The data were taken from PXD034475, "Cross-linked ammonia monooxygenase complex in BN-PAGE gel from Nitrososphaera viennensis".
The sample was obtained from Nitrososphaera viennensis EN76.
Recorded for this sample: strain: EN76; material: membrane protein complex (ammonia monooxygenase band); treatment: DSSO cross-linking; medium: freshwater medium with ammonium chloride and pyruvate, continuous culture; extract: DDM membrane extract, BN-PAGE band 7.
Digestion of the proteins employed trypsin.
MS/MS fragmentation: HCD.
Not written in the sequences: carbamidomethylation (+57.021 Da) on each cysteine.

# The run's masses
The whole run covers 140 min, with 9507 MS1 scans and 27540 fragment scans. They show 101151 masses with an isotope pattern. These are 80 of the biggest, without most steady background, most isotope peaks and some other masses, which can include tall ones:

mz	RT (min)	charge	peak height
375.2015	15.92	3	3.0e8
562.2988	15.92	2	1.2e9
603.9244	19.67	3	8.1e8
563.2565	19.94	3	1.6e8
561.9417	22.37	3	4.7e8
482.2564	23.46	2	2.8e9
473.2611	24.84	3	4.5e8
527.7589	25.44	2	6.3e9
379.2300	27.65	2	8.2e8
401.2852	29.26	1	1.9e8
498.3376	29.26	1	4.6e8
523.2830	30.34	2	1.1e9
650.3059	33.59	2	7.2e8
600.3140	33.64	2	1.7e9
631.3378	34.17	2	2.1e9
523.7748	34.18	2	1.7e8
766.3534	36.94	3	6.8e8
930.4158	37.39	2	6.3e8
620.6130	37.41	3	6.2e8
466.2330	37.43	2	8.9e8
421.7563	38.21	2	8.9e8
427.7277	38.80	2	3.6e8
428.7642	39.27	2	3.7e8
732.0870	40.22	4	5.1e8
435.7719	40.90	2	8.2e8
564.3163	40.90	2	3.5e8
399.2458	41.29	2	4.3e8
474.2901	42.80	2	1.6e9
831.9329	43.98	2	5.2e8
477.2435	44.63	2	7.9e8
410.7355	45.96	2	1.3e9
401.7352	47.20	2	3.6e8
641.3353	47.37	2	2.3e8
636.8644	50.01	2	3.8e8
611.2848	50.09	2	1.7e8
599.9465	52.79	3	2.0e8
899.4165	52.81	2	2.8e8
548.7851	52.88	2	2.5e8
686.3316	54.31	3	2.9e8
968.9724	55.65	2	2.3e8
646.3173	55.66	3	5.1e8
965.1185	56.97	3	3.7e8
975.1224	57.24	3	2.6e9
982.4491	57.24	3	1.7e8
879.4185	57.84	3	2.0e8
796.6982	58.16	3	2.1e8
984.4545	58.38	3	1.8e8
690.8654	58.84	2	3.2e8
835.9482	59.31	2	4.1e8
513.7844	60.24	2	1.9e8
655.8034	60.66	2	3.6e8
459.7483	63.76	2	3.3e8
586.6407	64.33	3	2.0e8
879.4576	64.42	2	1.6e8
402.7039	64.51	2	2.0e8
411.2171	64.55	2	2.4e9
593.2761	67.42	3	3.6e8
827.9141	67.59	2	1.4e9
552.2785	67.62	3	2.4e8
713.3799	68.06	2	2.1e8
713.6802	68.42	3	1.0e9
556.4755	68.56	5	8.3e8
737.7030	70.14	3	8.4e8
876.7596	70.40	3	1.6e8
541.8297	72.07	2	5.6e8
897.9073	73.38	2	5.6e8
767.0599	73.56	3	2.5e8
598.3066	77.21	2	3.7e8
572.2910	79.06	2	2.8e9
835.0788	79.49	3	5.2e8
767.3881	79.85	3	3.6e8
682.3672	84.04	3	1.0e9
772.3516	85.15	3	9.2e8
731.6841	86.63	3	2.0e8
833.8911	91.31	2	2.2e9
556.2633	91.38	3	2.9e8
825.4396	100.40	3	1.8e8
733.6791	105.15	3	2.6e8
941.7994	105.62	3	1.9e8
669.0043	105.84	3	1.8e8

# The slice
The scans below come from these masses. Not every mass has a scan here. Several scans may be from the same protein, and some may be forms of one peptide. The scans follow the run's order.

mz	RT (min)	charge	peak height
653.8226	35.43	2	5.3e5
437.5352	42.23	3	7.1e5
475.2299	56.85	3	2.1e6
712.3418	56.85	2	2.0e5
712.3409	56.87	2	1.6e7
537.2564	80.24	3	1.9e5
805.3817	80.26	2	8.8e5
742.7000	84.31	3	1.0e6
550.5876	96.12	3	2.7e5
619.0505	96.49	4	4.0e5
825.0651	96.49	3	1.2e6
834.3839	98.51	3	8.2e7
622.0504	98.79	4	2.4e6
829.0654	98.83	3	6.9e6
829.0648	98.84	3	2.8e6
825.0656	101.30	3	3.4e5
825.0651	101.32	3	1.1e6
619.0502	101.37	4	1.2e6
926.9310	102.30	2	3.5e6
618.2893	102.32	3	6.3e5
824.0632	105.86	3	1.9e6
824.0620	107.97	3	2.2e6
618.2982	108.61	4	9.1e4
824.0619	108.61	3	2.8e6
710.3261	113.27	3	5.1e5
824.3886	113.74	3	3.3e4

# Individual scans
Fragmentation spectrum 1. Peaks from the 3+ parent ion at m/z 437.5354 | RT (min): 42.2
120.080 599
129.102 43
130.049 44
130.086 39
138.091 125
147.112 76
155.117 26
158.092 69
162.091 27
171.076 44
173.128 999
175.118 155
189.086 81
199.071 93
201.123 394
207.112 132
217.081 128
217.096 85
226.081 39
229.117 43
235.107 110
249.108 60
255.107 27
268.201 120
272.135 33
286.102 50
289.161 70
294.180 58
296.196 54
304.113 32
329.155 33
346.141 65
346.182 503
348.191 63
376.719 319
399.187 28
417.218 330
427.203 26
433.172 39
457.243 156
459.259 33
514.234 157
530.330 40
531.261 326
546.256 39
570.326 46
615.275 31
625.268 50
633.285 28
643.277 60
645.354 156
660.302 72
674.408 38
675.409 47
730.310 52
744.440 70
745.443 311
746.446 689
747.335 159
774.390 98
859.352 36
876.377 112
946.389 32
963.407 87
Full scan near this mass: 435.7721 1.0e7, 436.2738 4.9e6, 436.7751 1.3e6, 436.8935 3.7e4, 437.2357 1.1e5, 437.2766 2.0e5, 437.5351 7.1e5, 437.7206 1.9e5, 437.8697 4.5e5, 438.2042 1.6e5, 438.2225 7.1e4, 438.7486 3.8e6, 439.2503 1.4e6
Candidate: SLFSESENAGNR
Confidence: 0.99
Runners-up: none
Source protein: Ammonia monooxygenase subunit B (amoB, A0A060HVN7)
Assigned peaks: 120.080: imm(F); 158.092: y1-NH3; 173.128: a2; 175.118: y1; 189.086: int. SE-CO; 199.071: int. SE-H2O; 201.123: b2; 207.112: int. FS-CO; 217.081: int. SE; 217.096: int. FS-H2O; 235.107: int. FS; 272.135: y2-NH3; 286.102: int. SES-H2O; 289.161: y2; 304.113: int. SES; 329.155: y3-NH3; 346.182: y3; 348.191: b3; 417.218: y4; 514.234: y5-NH3; 531.261: y5; 546.256: b5-H2O; 633.285: b6-H2O; 643.277: y6-NH3; 660.302: y6; 730.310: y7-NH3; 747.335: y7; 859.352: y8-NH3; 876.377: y8; 946.389: y9-NH3; 963.407: y9

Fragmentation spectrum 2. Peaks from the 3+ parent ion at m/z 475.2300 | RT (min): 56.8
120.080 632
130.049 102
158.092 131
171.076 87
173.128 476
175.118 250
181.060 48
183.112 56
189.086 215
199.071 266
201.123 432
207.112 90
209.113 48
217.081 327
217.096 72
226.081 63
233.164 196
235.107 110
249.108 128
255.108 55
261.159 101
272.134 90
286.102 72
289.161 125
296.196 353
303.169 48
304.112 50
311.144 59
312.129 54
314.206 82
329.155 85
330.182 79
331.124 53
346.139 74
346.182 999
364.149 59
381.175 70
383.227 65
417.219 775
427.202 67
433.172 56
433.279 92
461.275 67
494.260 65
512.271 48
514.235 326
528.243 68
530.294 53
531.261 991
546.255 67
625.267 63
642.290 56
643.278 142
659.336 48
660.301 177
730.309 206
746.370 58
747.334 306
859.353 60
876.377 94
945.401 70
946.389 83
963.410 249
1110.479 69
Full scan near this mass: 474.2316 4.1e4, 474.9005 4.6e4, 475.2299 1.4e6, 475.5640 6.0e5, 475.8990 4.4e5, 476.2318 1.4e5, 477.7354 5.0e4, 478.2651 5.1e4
Compared with scan 1, this peptide measures about 113.08 Da heavier. Shared peaks include scan 1's y2, y3, y4, y5, y6, y7, y8 and y9. Shifted by that mass: that scan's b2 to 314.206 (b3 here), b3 to 461.275 (b4 here).
Candidate: LSLFSESENAGNR
Confidence: 0.99
Runners-up: none
Source protein: Ammonia monooxygenase subunit B (amoB, A0A060HVN7)
Assigned peaks: 120.080: imm(F); 158.092: y1-NH3; 173.128: a2; 175.118: y1; 183.112: b2-H2O; 189.086: int. SE-CO; 199.071: int. SE-H2O; 201.123: b2; 207.112: int. FS-CO; 209.113: y4^2+; 217.081: int. SE; 217.096: int. FS-H2O; 233.164: int. LF-CO; 235.107: int. FS; 261.159: int. LF; 272.134: y2-NH3; 286.102: int. SES-H2O; 289.161: y2; 296.196: b3-H2O; 304.112: int. SES; 314.206: b3; 329.155: y3-NH3; 331.124: int. SEN; 346.139: int. FSE-H2O; 346.182: y3; 364.149: int. FSE; 417.219: y4; 433.279: a4; 461.275: b4; 514.235: y5-NH3; 530.294: b5-H2O; 531.261: y5; 642.290: y6-H2O; 643.278: y6-NH3; 659.336: b6-H2O; 660.301: y6; 730.309: y7-NH3; 746.370: b7-H2O; 747.334: y7; 859.353: y8-NH3; 876.377: y8; 945.401: y9-H2O; 946.389: y9-NH3; 963.410: y9; 1110.479: y10

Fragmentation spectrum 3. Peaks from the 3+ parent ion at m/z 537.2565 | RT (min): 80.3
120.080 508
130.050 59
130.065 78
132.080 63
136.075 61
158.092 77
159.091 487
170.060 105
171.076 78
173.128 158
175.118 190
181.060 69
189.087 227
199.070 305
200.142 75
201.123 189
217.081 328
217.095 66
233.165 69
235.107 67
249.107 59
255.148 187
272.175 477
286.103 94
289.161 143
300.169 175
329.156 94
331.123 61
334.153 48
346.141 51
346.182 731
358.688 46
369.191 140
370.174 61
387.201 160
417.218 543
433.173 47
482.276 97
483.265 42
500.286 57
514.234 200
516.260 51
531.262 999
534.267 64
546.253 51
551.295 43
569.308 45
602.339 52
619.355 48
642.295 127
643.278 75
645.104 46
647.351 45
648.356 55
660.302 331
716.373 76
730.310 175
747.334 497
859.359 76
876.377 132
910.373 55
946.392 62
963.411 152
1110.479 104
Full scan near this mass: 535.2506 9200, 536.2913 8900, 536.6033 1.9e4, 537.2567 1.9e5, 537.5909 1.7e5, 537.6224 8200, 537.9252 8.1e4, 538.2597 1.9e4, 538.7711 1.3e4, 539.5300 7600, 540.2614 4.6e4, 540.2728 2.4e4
Compared with scan 2, this peptide measures about 186.08 Da heavier. The peaks in common include that scan's y3, y4, y5, y6, y7, y8, y9 and y10. Moved by the same mass: scan 2's b2 to 387.201 (b3 here), b3 to 500.286 (b4 here), b4 to 647.351 (b5 here).
Candidate: WLSLFSESENAGNR
Confidence: 0.99
Runners-up: none
Source protein: Ammonia monooxygenase subunit B (amoB, A0A060HVN7)
Assigned peaks: 120.080: imm(F); 158.092: y1-NH3; 159.091: imm(W); 173.128: int. LS-CO; 175.118: y1; 189.087: int. SE-CO; 199.070: int. SE-H2O; 201.123: int. LS; 217.081: int. SE; 217.095: int. FS-H2O; 235.107: int. FS; 272.175: a2; 289.161: y2; 300.169: b2; 329.156: y3-NH3; 331.123: int. SEN; 346.182: y3; 369.191: b3-H2O; 387.201: b3; 417.218: y4; 482.276: b4-H2O; 500.286: b4; 514.234: y5-NH3; 531.262: y5; 619.355: a5; 642.295: y6-H2O; 643.278: y6-NH3; 647.351: b5; 660.302: y6; 716.373: b6-H2O; 730.310: y7-NH3; 747.334: y7; 859.359: y8-NH3; 876.377: y8; 946.392: y9-NH3; 963.411: y9; 1110.479: y10

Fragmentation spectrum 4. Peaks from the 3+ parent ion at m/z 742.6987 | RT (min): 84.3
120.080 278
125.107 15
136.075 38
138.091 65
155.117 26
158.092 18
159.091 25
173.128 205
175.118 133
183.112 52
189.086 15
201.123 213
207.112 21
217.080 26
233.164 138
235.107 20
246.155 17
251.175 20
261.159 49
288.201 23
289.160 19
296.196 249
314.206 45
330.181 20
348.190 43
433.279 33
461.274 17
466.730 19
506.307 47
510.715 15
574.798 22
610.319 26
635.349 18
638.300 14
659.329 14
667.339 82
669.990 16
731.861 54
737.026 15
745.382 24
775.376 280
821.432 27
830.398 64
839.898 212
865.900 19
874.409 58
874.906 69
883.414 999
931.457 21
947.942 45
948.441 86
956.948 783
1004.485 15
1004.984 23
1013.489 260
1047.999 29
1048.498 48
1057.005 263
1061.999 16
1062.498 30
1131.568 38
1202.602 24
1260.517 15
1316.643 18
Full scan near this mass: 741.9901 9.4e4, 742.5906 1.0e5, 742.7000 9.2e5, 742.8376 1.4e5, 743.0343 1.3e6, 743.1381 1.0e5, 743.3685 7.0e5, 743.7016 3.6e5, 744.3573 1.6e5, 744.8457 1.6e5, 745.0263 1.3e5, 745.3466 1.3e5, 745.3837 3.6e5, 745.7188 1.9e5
Against scan 2, this peptide measures about 802.41 Da heavier. The peaks in common include that scan's b2, b3, b4 and y1. Moved by the same mass, divided by the ion's charge: scan 2's y4^2+ to 610.319 (y10^2+ here).
Candidate: LSLFSESENAGNRWEFLAR
Confidence: 0.99
Runners-up: none
Source protein: Ammonia monooxygenase subunit B (amoB, A0A060HVN7)
Assigned peaks: 120.080: imm(F); 158.092: y1-NH3; 159.091: imm(W); 173.128: a2; 175.118: y1; 183.112: b2-H2O; 189.086: int. SE-CO; 201.123: b2; 207.112: int. FS-CO; 217.080: int. SE; 233.164: int. LF-CO; 235.107: int. FS; 246.155: y2; 261.159: int. LF; 296.196: b3-H2O; 314.206: b3; 330.181: int. SLF-H2O; 348.190: int. SLF; 433.279: a4; 461.274: b4; 506.307: y4; 574.798: y9^2+; 610.319: y10^2+; 635.349: y5; 638.300: y16^3+; 667.339: y11^2+; 731.861: y12^2+; 737.026: precursor-NH3^3+; 775.376: y13^2+; 821.432: y6; 839.898: y14^2+; 874.409: y15-H2O^2+; 874.906: y15-NH3^2+; 883.414: y15^2+; 947.942: y16-H2O^2+; 948.441: y16-NH3^2+; 956.948: y16^2+; 1004.485: y17-H2O^2+; 1004.984: y17-NH3^2+; 1013.489: y17^2+; 1047.999: y18-H2O^2+; 1048.498: y18-NH3^2+; 1057.005: y18^2+; 1131.568: y9-NH3; 1202.602: y10-NH3; 1316.643: y11-NH3

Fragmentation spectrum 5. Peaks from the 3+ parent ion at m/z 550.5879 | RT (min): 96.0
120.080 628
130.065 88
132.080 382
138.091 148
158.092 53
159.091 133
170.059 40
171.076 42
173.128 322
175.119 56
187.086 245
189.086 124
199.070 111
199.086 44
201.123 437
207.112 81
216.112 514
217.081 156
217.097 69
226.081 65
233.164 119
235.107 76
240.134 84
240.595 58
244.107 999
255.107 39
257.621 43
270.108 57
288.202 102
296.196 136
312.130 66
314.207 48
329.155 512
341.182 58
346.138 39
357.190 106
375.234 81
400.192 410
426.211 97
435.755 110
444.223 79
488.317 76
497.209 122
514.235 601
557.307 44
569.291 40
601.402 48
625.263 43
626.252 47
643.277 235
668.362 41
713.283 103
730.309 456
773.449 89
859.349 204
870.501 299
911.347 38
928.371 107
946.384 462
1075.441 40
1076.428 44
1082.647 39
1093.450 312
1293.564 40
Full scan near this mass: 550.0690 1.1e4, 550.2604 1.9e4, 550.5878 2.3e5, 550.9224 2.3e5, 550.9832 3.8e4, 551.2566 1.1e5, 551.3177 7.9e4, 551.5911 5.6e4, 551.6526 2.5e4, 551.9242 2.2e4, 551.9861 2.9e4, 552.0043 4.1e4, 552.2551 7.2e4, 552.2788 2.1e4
Candidate: GWLSLFSESENAGN[-17.0265]R
Confidence: 0.75
Runners-up: none of these, 0.25
Source protein: Ammonia monooxygenase subunit B (amoB, A0A060HVN7), if the peptide is right
Assigned peaks: 120.080: imm(F); 158.092: y1-NH3; 159.091: imm(W); 173.128: int. LS-CO; 175.119: y1; 189.086: int. SE-CO; 199.070: int. SE-H2O; 201.123: int. LS; 207.112: int. FS-CO; 216.112: a2; 217.081: int. SE; 217.097: int. FS-H2O; 226.081: int. AGN[-17.0265]; 235.107: int. FS; 244.107: b2; 255.107: y2-NH3; 257.621: y5^2+; 296.196: int. LSL-H2O; 312.130: y3-NH3; 314.207: int. LSL; 329.155: y3; 357.190: b3; 400.192: y4; 426.211: b4-H2O; 444.223: b4; 497.209: y5-NH3; 514.235: y5; 557.307: b5; 625.263: y6-H2O; 626.252: y6-NH3; 643.277: y6; 713.283: y7-NH3; 730.309: y7; 859.349: y8; 928.371: y9-H2O; 946.384: y9; 1075.441: y10-H2O; 1076.428: y10-NH3; 1093.450: y10; 1293.564: y12

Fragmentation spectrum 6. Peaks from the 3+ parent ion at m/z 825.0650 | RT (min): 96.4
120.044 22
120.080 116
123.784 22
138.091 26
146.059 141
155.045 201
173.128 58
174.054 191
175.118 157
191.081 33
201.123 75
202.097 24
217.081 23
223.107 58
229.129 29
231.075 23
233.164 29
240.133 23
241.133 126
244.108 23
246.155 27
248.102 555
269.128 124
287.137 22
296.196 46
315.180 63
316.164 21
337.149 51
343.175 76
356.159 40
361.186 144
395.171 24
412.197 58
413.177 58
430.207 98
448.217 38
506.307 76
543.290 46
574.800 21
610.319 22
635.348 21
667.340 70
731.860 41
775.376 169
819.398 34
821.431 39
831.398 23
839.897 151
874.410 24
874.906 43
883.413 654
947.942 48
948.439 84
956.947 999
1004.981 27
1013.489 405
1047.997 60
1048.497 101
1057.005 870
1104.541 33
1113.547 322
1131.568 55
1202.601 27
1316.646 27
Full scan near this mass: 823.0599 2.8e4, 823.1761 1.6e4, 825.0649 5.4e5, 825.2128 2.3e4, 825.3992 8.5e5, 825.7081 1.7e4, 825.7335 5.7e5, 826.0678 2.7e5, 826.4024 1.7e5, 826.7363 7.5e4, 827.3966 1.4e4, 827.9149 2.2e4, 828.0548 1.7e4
Relative to scan 4, this peptide measures about 247.10 Da heavier. Shared peaks include that scan's y11^2+, y12^2+, y13^2+, y14^2+, y15^2+, y16^2+, y17^2+ and y18^2+. Moved by the same mass: that scan's b2 to 448.217 (b4 here).
Candidate: GW[+3.9949]LSLFSESENAGNRWEFLAR
Confidence: 0.90
Runners-up: none
Source protein: Ammonia monooxygenase subunit B (amoB, A0A060HVN7)
Assigned peaks: 120.080: imm(F); 173.128: int. LS-CO; 175.118: y1; 201.123: int. LS; 217.081: int. SE; 229.129: y2-NH3; 246.155: y2; 248.102: b2; 343.175: b3-H2O; 361.186: b3; 430.207: b4-H2O; 448.217: b4; 506.307: y4; 543.290: b5-H2O; 574.800: y9^2+; 610.319: y10^2+; 635.348: y5; 667.340: y11^2+; 731.860: y12^2+; 775.376: y13^2+; 821.431: y6; 839.897: y14^2+; 874.410: y15-H2O^2+; 874.906: y15-NH3^2+; 883.413: y15^2+; 947.942: y16-H2O^2+; 948.439: y16-NH3^2+; 956.947: y16^2+; 1004.981: y17-NH3^2+; 1013.489: y17^2+; 1047.997: y18-H2O^2+; 1048.497: y18-NH3^2+; 1057.005: y18^2+; 1104.541: y19-H2O^2+; 1113.547: y19^2+; 1131.568: y9-NH3; 1202.601: y10-NH3; 1316.646: y11-NH3

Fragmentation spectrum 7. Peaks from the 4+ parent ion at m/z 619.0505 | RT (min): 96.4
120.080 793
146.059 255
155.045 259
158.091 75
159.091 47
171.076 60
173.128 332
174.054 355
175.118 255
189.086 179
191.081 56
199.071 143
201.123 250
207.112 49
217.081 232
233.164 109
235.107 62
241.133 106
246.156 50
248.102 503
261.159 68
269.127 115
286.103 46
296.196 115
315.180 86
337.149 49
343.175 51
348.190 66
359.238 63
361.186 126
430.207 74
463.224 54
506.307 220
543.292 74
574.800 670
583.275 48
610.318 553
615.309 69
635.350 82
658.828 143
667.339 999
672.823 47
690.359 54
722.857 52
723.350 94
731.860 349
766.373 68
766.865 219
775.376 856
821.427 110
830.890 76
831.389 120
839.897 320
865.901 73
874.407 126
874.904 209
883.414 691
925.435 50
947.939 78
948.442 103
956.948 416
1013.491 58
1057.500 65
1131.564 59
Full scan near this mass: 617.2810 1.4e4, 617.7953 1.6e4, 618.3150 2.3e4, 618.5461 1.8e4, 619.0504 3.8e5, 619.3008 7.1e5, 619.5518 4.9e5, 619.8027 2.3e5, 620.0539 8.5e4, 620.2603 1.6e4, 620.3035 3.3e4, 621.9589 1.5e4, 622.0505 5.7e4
Same neutral mass as scan 6, at another charge and at about the same time. The peaks in common include that scan's y10^2+, y11^2+, y12^2+, y13^2+, y14^2+, y15^2+, y16^2+ and y17^2+.
Candidate: GW[+3.9949]LSLFSESENAGNRWEFLAR
Confidence: 0.90
Runners-up: none
Source protein: Ammonia monooxygenase subunit B (amoB, A0A060HVN7)
Assigned peaks: 120.080: imm(F); 158.091: y1-NH3; 159.091: imm(W); 173.128: int. LS-CO; 175.118: y1; 189.086: int. SE-CO; 199.071: int. SE-H2O; 201.123: int. LS; 207.112: int. FS-CO; 217.081: int. SE; 233.164: int. LF-CO; 235.107: int. FS; 246.156: y2; 248.102: b2; 261.159: int. LF; 343.175: b3-H2O; 348.190: int. SLF; 359.238: y3; 361.186: b3; 430.207: b4-H2O; 506.307: y4; 543.292: b5-H2O; 574.800: y9^2+; 610.318: y10^2+; 635.350: y5; 658.828: y11-NH3^2+; 667.339: y11^2+; 690.359: b6-H2O; 722.857: y12-H2O^2+; 723.350: y12-NH3^2+; 731.860: y12^2+; 766.373: y13-H2O^2+; 766.865: y13-NH3^2+; 775.376: y13^2+; 821.427: y6; 830.890: y14-H2O^2+; 831.389: y14-NH3^2+; 839.897: y14^2+; 874.407: y15-H2O^2+; 874.904: y15-NH3^2+; 883.414: y15^2+; 947.939: y16-H2O^2+; 948.442: y16-NH3^2+; 956.948: y16^2+; 1013.491: y17^2+; 1131.564: y9-NH3

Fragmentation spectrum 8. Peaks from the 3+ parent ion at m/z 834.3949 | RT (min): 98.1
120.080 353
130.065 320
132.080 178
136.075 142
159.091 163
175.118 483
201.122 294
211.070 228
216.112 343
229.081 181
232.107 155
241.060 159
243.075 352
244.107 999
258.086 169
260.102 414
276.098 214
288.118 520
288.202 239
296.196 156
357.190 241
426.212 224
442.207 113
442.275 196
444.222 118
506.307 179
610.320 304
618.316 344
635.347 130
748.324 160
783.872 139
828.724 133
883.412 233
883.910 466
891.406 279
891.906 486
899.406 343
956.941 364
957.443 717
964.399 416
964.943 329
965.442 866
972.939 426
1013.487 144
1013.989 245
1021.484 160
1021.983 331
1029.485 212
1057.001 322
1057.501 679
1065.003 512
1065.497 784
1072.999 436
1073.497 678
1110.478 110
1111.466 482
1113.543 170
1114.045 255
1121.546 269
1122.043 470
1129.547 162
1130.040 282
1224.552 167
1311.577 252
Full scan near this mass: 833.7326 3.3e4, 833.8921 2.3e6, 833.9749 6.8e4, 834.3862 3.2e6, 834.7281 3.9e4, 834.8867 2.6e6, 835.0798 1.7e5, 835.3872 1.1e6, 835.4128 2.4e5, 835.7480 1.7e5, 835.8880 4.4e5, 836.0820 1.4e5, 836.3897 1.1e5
Candidate: none found

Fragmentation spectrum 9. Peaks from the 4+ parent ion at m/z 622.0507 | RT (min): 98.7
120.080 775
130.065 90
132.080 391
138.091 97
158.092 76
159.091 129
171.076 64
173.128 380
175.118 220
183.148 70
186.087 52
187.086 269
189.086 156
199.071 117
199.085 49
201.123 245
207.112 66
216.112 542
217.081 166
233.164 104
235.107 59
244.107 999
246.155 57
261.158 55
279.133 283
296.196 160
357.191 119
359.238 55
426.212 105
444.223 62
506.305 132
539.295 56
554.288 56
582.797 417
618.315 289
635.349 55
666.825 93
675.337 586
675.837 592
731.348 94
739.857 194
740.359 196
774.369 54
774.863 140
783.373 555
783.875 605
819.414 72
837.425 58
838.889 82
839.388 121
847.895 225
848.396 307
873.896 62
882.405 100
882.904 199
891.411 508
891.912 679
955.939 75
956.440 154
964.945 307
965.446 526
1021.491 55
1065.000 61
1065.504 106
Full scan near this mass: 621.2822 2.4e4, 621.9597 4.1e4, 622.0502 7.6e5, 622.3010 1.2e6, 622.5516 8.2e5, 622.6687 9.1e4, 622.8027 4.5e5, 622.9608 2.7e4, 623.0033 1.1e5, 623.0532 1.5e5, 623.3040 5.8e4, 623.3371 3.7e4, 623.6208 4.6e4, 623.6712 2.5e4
Against scan 6, the neutral mass is about 12.00 Da heavier. The peaks in common include that scan's y1, y2, y4 and y5.
Candidate: GWLSLFSESENAGNRW[+15.9949]EFLAR
Confidence: 0.90
Runners-up: none
Source protein: Ammonia monooxygenase subunit B (amoB, A0A060HVN7)
Assigned peaks: 120.080: imm(F); 158.092: y1-NH3; 159.091: imm(W); 173.128: int. LS-CO; 175.118: y1; 186.087: int. NA; 189.086: int. SE-CO; 199.071: int. SE-H2O; 201.123: int. LS; 207.112: int. FS-CO; 216.112: a2; 217.081: int. SE; 233.164: int. LF-CO; 235.107: int. FS; 244.107: b2; 246.155: y2; 261.158: int. LF; 357.191: b3; 359.238: y3; 426.212: b4-H2O; 444.223: b4; 506.305: y4; 539.295: b5-H2O; 554.288: y8^2+; 582.797: y9^2+; 618.315: y10^2+; 635.349: y5; 666.825: y11-NH3^2+; 675.337: y11^2+; 675.837: y11^2+ isotope; 731.348: y12-NH3^2+; 739.857: y12^2+; 740.359: y12^2+ isotope; 774.369: y13-H2O^2+; 774.863: y13-NH3^2+; 783.373: y13^2+; 783.875: y13^2+ isotope; 819.414: y6-H2O; 837.425: y6; 838.889: y14-H2O^2+; 839.388: y14-NH3^2+; 847.895: y14^2+; 848.396: y14^2+ isotope; 882.405: y15-H2O^2+; 882.904: y15-NH3^2+; 891.411: y15^2+; 891.912: y15^2+ isotope; 955.939: y16-H2O^2+; 956.440: y16-H2O^2+ isotope; 964.945: y16^2+; 965.446: y16^2+ isotope; 1021.491: y17^2+; 1065.000: y18^2+; 1065.504: y18^2+ isotope

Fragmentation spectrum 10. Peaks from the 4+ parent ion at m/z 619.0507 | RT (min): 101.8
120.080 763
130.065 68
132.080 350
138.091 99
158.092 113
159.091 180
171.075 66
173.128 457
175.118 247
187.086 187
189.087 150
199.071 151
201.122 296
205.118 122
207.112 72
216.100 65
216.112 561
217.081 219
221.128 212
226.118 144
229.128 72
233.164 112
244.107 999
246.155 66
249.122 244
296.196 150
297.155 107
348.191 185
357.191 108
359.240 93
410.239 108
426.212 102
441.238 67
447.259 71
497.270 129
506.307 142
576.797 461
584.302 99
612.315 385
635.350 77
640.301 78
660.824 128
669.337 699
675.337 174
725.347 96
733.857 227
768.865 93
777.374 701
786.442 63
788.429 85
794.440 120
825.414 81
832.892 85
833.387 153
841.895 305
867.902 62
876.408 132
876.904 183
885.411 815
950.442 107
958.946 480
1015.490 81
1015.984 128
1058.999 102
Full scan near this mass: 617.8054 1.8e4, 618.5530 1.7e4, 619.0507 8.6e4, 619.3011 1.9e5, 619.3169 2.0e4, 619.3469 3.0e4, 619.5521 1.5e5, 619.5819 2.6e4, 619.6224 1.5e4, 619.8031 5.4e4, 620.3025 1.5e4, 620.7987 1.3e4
Same neutral mass as scan 6, in a different charge state, but 5 min later. A modification may sit on another residue here, which would move the fragments between the two sites. The peaks in common include that scan's y1, y2, y4 and y5.
Candidate: GWLSLFSESENAGNRW[+3.9949]EFLAR
Confidence: 0.90
Runners-up: none
Source protein: Ammonia monooxygenase subunit B (amoB, A0A060HVN7)
Assigned peaks: 120.080: imm(F); 158.092: y1-NH3; 159.091: imm(W); 173.128: int. LS-CO; 175.118: y1; 189.087: int. SE-CO; 199.071: int. SE-H2O; 201.122: int. LS; 216.112: a2; 217.081: int. SE; 229.128: y2-NH3; 244.107: b2; 246.155: y2; 348.191: int. SLF; 357.191: b3; 359.240: y3; 426.212: b4-H2O; 506.307: y4; 576.797: y9^2+; 612.315: y10^2+; 635.350: y5; 660.824: y11-NH3^2+; 669.337: y11^2+; 725.347: y12-NH3^2+; 733.857: y12^2+; 768.865: y13-NH3^2+; 777.374: y13^2+; 832.892: y14-H2O^2+; 833.387: y14-NH3^2+; 841.895: y14^2+; 876.408: y15-H2O^2+; 876.904: y15-NH3^2+; 885.411: y15^2+; 958.946: y16^2+; 1015.490: y17^2+; 1015.984: y17^2+ isotope; 1058.999: y18^2+

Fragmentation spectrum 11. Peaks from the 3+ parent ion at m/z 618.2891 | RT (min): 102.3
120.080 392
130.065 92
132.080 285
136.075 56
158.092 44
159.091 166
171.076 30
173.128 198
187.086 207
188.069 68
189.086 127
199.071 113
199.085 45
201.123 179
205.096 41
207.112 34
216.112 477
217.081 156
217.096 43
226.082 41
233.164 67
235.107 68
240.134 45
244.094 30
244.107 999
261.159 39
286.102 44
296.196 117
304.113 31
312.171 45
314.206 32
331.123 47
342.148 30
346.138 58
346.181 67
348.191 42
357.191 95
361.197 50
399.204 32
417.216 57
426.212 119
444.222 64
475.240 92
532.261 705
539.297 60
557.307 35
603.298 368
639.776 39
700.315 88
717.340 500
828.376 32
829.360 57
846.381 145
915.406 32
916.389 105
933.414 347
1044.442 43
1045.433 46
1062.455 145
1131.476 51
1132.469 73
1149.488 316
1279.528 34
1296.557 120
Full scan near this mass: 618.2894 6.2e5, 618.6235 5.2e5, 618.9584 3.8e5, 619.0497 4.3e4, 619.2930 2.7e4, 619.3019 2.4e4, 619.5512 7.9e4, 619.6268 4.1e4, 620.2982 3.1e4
Relative to scan 9, this peptide measures about 632.33 Da lighter. Recurring here: that scan's b2, b3 and b4. Moved by the same mass: that scan's y6 to 205.096 (y1 here).
Candidate: GWLSLFSESENAGNRW
Confidence: 0.99
Runners-up: none
Source protein: Ammonia monooxygenase subunit B (amoB, A0A060HVN7)
Assigned peaks: 120.080: imm(F); 159.091: imm(W); 173.128: int. LS-CO; 187.086: y1-H2O; 189.086: int. SE-CO; 199.071: int. SE-H2O; 201.123: int. LS; 205.096: y1; 207.112: int. FS-CO; 216.112: a2; 217.081: int. SE; 217.096: int. FS-H2O; 226.082: int. EN-H2O; 233.164: int. LF-CO; 235.107: int. FS; 244.094: int. EN; 244.107: b2; 261.159: int. LF; 286.102: int. SES-H2O; 296.196: int. LSL-H2O; 304.113: int. SES; 314.206: int. LSL; 331.123: int. SEN; 348.191: int. SLF; 357.191: b3; 361.197: y2; 426.212: b4-H2O; 444.222: b4; 475.240: y3; 532.261: y4; 539.297: b5-H2O; 557.307: b5; 603.298: y5; 639.776: y11-H2O^2+; 700.315: y6-NH3; 717.340: y6; 828.376: y7-H2O; 829.360: y7-NH3; 846.381: y7; 915.406: y8-H2O; 916.389: y8-NH3; 933.414: y8; 1044.442: y9-H2O; 1045.433: y9-NH3; 1062.455: y9; 1131.476: y10-H2O; 1132.469: y10-NH3; 1149.488: y10; 1279.528: y11-NH3; 1296.557: y11

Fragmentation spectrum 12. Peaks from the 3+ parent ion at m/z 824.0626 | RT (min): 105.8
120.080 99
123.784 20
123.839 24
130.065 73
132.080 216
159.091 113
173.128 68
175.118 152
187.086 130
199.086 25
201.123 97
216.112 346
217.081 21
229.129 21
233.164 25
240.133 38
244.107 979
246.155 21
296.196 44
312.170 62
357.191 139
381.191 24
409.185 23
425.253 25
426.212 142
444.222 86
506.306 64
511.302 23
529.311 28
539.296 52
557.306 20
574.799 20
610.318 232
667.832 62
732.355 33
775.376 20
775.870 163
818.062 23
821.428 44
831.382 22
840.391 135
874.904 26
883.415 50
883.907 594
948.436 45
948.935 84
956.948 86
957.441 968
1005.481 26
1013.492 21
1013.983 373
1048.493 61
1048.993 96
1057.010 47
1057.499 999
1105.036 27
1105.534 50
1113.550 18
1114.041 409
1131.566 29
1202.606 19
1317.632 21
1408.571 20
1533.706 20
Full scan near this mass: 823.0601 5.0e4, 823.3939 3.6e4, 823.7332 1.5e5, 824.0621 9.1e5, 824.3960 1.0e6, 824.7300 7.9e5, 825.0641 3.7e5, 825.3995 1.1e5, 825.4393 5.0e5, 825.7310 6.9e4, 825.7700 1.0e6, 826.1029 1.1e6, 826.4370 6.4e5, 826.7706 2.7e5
Compared with scan 7, the neutral mass is about 3.01 Da lighter. Recurring here: scan 7's y1, y2, y4, y6, y9^2+ and y10^2+.
Candidate: GWLSLFSESEN[+0.9840]AGNRWEFLAR
Confidence: 0.99
Runners-up: none
Source protein: Ammonia monooxygenase subunit B (amoB, A0A060HVN7)
Assigned peaks: 120.080: imm(F); 159.091: imm(W); 173.128: int. LS-CO; 175.118: y1; 201.123: int. LS; 216.112: a2; 217.081: int. SE; 229.129: y2-NH3; 244.107: b2; 246.155: y2; 357.191: b3; 426.212: b4-H2O; 444.222: b4; 506.306: y4; 529.311: a5; 539.296: b5-H2O; 557.306: b5; 574.799: y9^2+; 610.318: y10^2+; 667.832: y11^2+; 732.355: y12^2+; 775.870: y13^2+; 818.062: precursor-H2O^3+; 821.428: y6; 831.382: y14-H2O^2+; 840.391: y14^2+; 874.904: y15-H2O^2+; 883.907: y15^2+; 948.436: y16-H2O^2+; 948.935: y16-NH3^2+; 957.441: y16^2+; 1013.983: y17^2+; 1048.493: y18-H2O^2+; 1048.993: y18-NH3^2+; 1057.499: y18^2+; 1105.036: y19-H2O^2+; 1105.534: y19-NH3^2+; 1114.041: y19^2+; 1131.566: y9-NH3; 1202.606: y10-NH3; 1317.632: y11-NH3; 1533.706: y13-NH3

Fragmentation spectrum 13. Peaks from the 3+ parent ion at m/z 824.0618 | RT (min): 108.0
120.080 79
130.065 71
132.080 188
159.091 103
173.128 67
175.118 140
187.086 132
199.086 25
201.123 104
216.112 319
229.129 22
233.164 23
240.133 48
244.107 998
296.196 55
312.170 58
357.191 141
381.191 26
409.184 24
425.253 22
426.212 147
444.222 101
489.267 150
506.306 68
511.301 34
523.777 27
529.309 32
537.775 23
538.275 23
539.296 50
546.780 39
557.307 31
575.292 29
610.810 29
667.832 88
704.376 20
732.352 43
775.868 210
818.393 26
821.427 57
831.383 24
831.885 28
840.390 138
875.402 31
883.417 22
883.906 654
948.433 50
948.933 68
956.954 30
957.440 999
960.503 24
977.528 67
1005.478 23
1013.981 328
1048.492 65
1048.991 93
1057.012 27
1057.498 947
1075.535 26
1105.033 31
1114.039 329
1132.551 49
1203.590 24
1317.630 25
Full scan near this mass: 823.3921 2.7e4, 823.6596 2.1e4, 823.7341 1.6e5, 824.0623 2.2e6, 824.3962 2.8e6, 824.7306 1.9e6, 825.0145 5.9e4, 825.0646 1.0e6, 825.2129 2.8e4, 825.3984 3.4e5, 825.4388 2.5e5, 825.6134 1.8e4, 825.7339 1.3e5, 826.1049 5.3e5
The same precursor as scan 12, but 2 min later. A modification may sit on another residue here, which would move the fragments between the two sites. Recurring here: scan 12's y12^2+, y13^2+, y14^2+, y15^2+, y16^2+, y17^2+, y18^2+ and y19^2+.
Candidate: GWLSLFSESENAGN[+0.9840]RWEFLAR
Confidence: 0.99
Runners-up: none
Source protein: Ammonia monooxygenase subunit B (amoB, A0A060HVN7)
Assigned peaks: 120.080: imm(F); 159.091: imm(W); 173.128: int. LS-CO; 175.118: y1; 201.123: int. LS; 216.112: a2; 229.129: y2-NH3; 244.107: b2; 357.191: b3; 426.212: b4-H2O; 444.222: b4; 489.267: y7^2+; 506.306: y4; 529.309: a5; 537.775: y8-H2O^2+; 538.275: y8-H2O^2+ isotope; 539.296: b5-H2O; 546.780: y8^2+; 557.307: b5; 575.292: y9^2+; 610.810: y10^2+; 667.832: y11^2+; 704.376: b6; 732.352: y12^2+; 775.868: y13^2+; 818.393: precursor-NH3^3+; 821.427: y6; 831.383: y14-H2O^2+; 831.885: y14-H2O^2+ isotope; 840.390: y14^2+; 883.906: y15^2+; 948.433: y16-H2O^2+; 948.933: y16-NH3^2+; 957.440: y16^2+; 960.503: y7-NH3; 977.528: y7; 1013.981: y17^2+; 1048.492: y18-H2O^2+; 1048.991: y18-NH3^2+; 1057.498: y18^2+; 1075.535: y8-NH3; 1105.033: y19-H2O^2+; 1114.039: y19^2+; 1132.551: y9-NH3; 1203.590: y10-NH3; 1317.630: y11-NH3

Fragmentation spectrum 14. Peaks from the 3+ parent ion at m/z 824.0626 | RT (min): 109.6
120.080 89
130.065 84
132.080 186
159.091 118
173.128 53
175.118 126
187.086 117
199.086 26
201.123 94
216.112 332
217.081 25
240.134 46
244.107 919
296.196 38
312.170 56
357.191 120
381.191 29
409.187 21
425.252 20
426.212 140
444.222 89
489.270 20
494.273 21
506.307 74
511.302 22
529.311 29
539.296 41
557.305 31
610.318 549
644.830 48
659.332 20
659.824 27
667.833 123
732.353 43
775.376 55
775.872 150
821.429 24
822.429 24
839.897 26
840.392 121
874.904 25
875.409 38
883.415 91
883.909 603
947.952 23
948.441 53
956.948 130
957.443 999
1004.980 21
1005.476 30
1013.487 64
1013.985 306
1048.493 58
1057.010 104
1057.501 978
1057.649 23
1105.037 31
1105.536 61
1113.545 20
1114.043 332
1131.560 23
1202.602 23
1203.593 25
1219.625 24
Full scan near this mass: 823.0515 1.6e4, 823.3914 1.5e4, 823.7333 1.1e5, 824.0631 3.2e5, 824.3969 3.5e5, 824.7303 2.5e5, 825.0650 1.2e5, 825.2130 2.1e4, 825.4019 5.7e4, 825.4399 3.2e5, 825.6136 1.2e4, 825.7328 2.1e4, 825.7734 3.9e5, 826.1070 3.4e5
The same precursor as scan 12, but 4 min later. Shared peaks include scan 12's y12^2+, y13^2+, y14^2+, y15^2+, y16^2+, y17^2+, y18^2+ and y19^2+.
Candidate: GWLSLFSESEN[+0.9840]AGNRWEFLAR
Confidence: 0.98
Runners-up: none
Source protein: Ammonia monooxygenase subunit B (amoB, A0A060HVN7)
Assigned peaks: 120.080: imm(F); 159.091: imm(W); 173.128: int. LS-CO; 175.118: y1; 201.123: int. LS; 216.112: a2; 217.081: int. SE; 244.107: b2; 357.191: b3; 426.212: b4-H2O; 444.222: b4; 489.270: y7^2+; 506.307: y4; 529.311: a5; 539.296: b5-H2O; 557.305: b5; 610.318: y10^2+; 667.833: y11^2+; 732.353: y12^2+; 775.872: y13^2+; 821.429: y6; 822.429: y6 isotope; 840.392: y14^2+; 874.904: y15-H2O^2+; 875.409: y15-H2O^2+ isotope; 883.909: y15^2+; 948.441: y16-H2O^2+; 957.443: y16^2+; 1004.980: y17-H2O^2+; 1005.476: y17-NH3^2+; 1013.985: y17^2+; 1048.493: y18-H2O^2+; 1057.501: y18^2+; 1105.037: y19-H2O^2+; 1105.536: y19-NH3^2+; 1114.043: y19^2+; 1131.560: y9-NH3; 1202.602: y10-NH3; 1219.625: y10

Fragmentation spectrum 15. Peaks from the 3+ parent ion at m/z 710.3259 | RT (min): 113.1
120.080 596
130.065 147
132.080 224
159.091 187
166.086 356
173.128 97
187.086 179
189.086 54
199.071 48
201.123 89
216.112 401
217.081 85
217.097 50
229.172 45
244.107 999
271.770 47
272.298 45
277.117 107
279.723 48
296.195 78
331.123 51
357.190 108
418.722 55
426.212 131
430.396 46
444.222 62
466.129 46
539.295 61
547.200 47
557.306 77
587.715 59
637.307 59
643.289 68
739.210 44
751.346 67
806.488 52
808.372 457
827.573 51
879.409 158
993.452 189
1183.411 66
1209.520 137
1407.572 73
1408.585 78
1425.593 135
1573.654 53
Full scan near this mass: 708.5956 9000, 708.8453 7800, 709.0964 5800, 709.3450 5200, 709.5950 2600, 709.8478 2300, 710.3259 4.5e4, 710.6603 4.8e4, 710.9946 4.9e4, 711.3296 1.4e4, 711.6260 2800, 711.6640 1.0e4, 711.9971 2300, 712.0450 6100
Against scan 11, the neutral mass is about 276.11 Da heavier. The peaks in common include that scan's b2, b3, b4 and b5. Moved by the same mass: scan 11's y2 to 637.307 (y4 here), y3 to 751.346 (y5 here), y4 to 808.372 (y6 here), y5 to 879.409 (y7 here), y6 to 993.452 (y8 here).
Candidate: GWLSLFSESENAGNRWEF
Confidence: 0.99
Runners-up: none
Source protein: Ammonia monooxygenase subunit B (amoB, A0A060HVN7)
Assigned peaks: 120.080: imm(F); 159.091: imm(W); 166.086: y1; 173.128: int. LS-CO; 189.086: int. SE-CO; 199.071: int. SE-H2O; 201.123: int. LS; 216.112: a2; 217.081: int. SE; 244.107: b2; 277.117: y2-H2O; 331.123: int. SEN; 357.190: b3; 426.212: b4-H2O; 444.222: b4; 539.295: b5-H2O; 557.306: b5; 637.307: y4; 751.346: y5; 808.372: y6; 879.409: y7; 993.452: y8; 1209.520: y10; 1407.572: y12-H2O; 1408.585: y12-NH3; 1425.593: y12

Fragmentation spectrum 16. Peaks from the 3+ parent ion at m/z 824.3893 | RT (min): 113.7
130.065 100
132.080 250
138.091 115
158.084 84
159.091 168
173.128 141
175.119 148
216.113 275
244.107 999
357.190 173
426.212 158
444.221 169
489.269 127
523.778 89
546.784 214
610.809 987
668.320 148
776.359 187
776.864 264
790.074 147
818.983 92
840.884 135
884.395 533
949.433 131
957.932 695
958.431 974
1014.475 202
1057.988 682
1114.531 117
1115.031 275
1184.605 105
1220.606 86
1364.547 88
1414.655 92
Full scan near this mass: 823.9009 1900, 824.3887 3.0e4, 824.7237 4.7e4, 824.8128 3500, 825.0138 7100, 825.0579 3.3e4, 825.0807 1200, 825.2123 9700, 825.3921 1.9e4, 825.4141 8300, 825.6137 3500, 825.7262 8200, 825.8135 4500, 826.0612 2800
Relative to scan 12, this peptide measures about 0.98 Da heavier. Shared peaks include scan 12's b2, b3, b4 and y1. Shifted by that mass, divided by the ion's charge: scan 12's y10^2+ to 610.809, y11^2+ to 668.320, y13^2+ to 776.359, y14^2+ to 840.884, y15^2+ to 884.395.
Candidate: GWLSLFSESEN[+0.9840]AGN[+0.9840]RWEFLAR
Confidence: 0.99
Runners-up: none
Source protein: Ammonia monooxygenase subunit B (amoB, A0A060HVN7)
Assigned peaks: 159.091: imm(W); 175.119: y1; 216.113: a2; 244.107: b2; 357.190: b3; 426.212: b4-H2O; 444.221: b4; 489.269: y7^2+; 546.784: y8^2+; 610.809: y10^2+; 668.320: y11^2+; 776.359: y13^2+; 776.864: y13^2+ isotope; 840.884: y14^2+; 884.395: y15^2+; 957.932: y16^2+; 958.431: y16^2+ isotope; 1014.475: y17^2+; 1057.988: y18^2+; 1114.531: y19^2+; 1115.031: y19^2+ isotope; 1220.606: y10

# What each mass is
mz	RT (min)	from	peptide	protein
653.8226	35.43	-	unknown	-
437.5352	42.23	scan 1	SLFSESENAGNR	amoB
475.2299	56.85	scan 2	LSLFSESENAGNR	amoB
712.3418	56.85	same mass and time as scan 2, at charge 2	LSLFSESENAGNR	amoB
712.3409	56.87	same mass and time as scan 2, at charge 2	LSLFSESENAGNR	amoB
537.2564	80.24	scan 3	WLSLFSESENAGNR	amoB
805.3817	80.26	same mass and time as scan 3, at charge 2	WLSLFSESENAGNR	amoB
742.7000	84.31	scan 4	LSLFSESENAGNRWEFLAR	amoB
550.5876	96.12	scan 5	GWLSLFSESENAGN[-17.0265]R (uncertain)	amoB, if the peptide is right
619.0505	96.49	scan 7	GW[+3.9949]LSLFSESENAGNRWEFLAR	amoB
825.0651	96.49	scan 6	GW[+3.9949]LSLFSESENAGNRWEFLAR	amoB
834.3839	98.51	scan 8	unknown	-
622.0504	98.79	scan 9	GWLSLFSESENAGNRW[+15.9949]EFLAR	amoB
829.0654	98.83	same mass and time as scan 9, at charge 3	GWLSLFSESENAGNRW[+15.9949]EFLAR	amoB
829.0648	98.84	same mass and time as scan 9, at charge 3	GWLSLFSESENAGNRW[+15.9949]EFLAR	amoB
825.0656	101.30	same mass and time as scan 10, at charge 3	GWLSLFSESENAGNRW[+3.9949]EFLAR	amoB
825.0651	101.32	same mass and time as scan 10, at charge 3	GWLSLFSESENAGNRW[+3.9949]EFLAR	amoB
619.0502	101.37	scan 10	GWLSLFSESENAGNRW[+3.9949]EFLAR	amoB
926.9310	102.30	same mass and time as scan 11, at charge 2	GWLSLFSESENAGNRW	amoB
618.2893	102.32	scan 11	GWLSLFSESENAGNRW	amoB
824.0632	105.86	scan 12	GWLSLFSESEN[+0.9840]AGNRWEFLAR	amoB
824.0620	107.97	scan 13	GWLSLFSESENAGN[+0.9840]RWEFLAR	amoB
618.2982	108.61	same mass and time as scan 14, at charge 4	GWLSLFSESEN[+0.9840]AGNRWEFLAR	amoB
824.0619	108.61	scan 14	GWLSLFSESEN[+0.9840]AGNRWEFLAR	amoB
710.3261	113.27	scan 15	GWLSLFSESENAGNRWEF	amoB
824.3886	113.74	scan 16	GWLSLFSESEN[+0.9840]AGN[+0.9840]RWEFLAR	amoB

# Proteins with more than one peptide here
- Scans 1, 2, 3, 4, 6, 7, 9, 10, 11, 12, 13, 14, 15 and 16: 7 peptides of Ammonia monooxygenase subunit B (amoB, A0A060HVN7). These scans cover residues 76-96 of its 185 residues. Scan 5 may belong here too.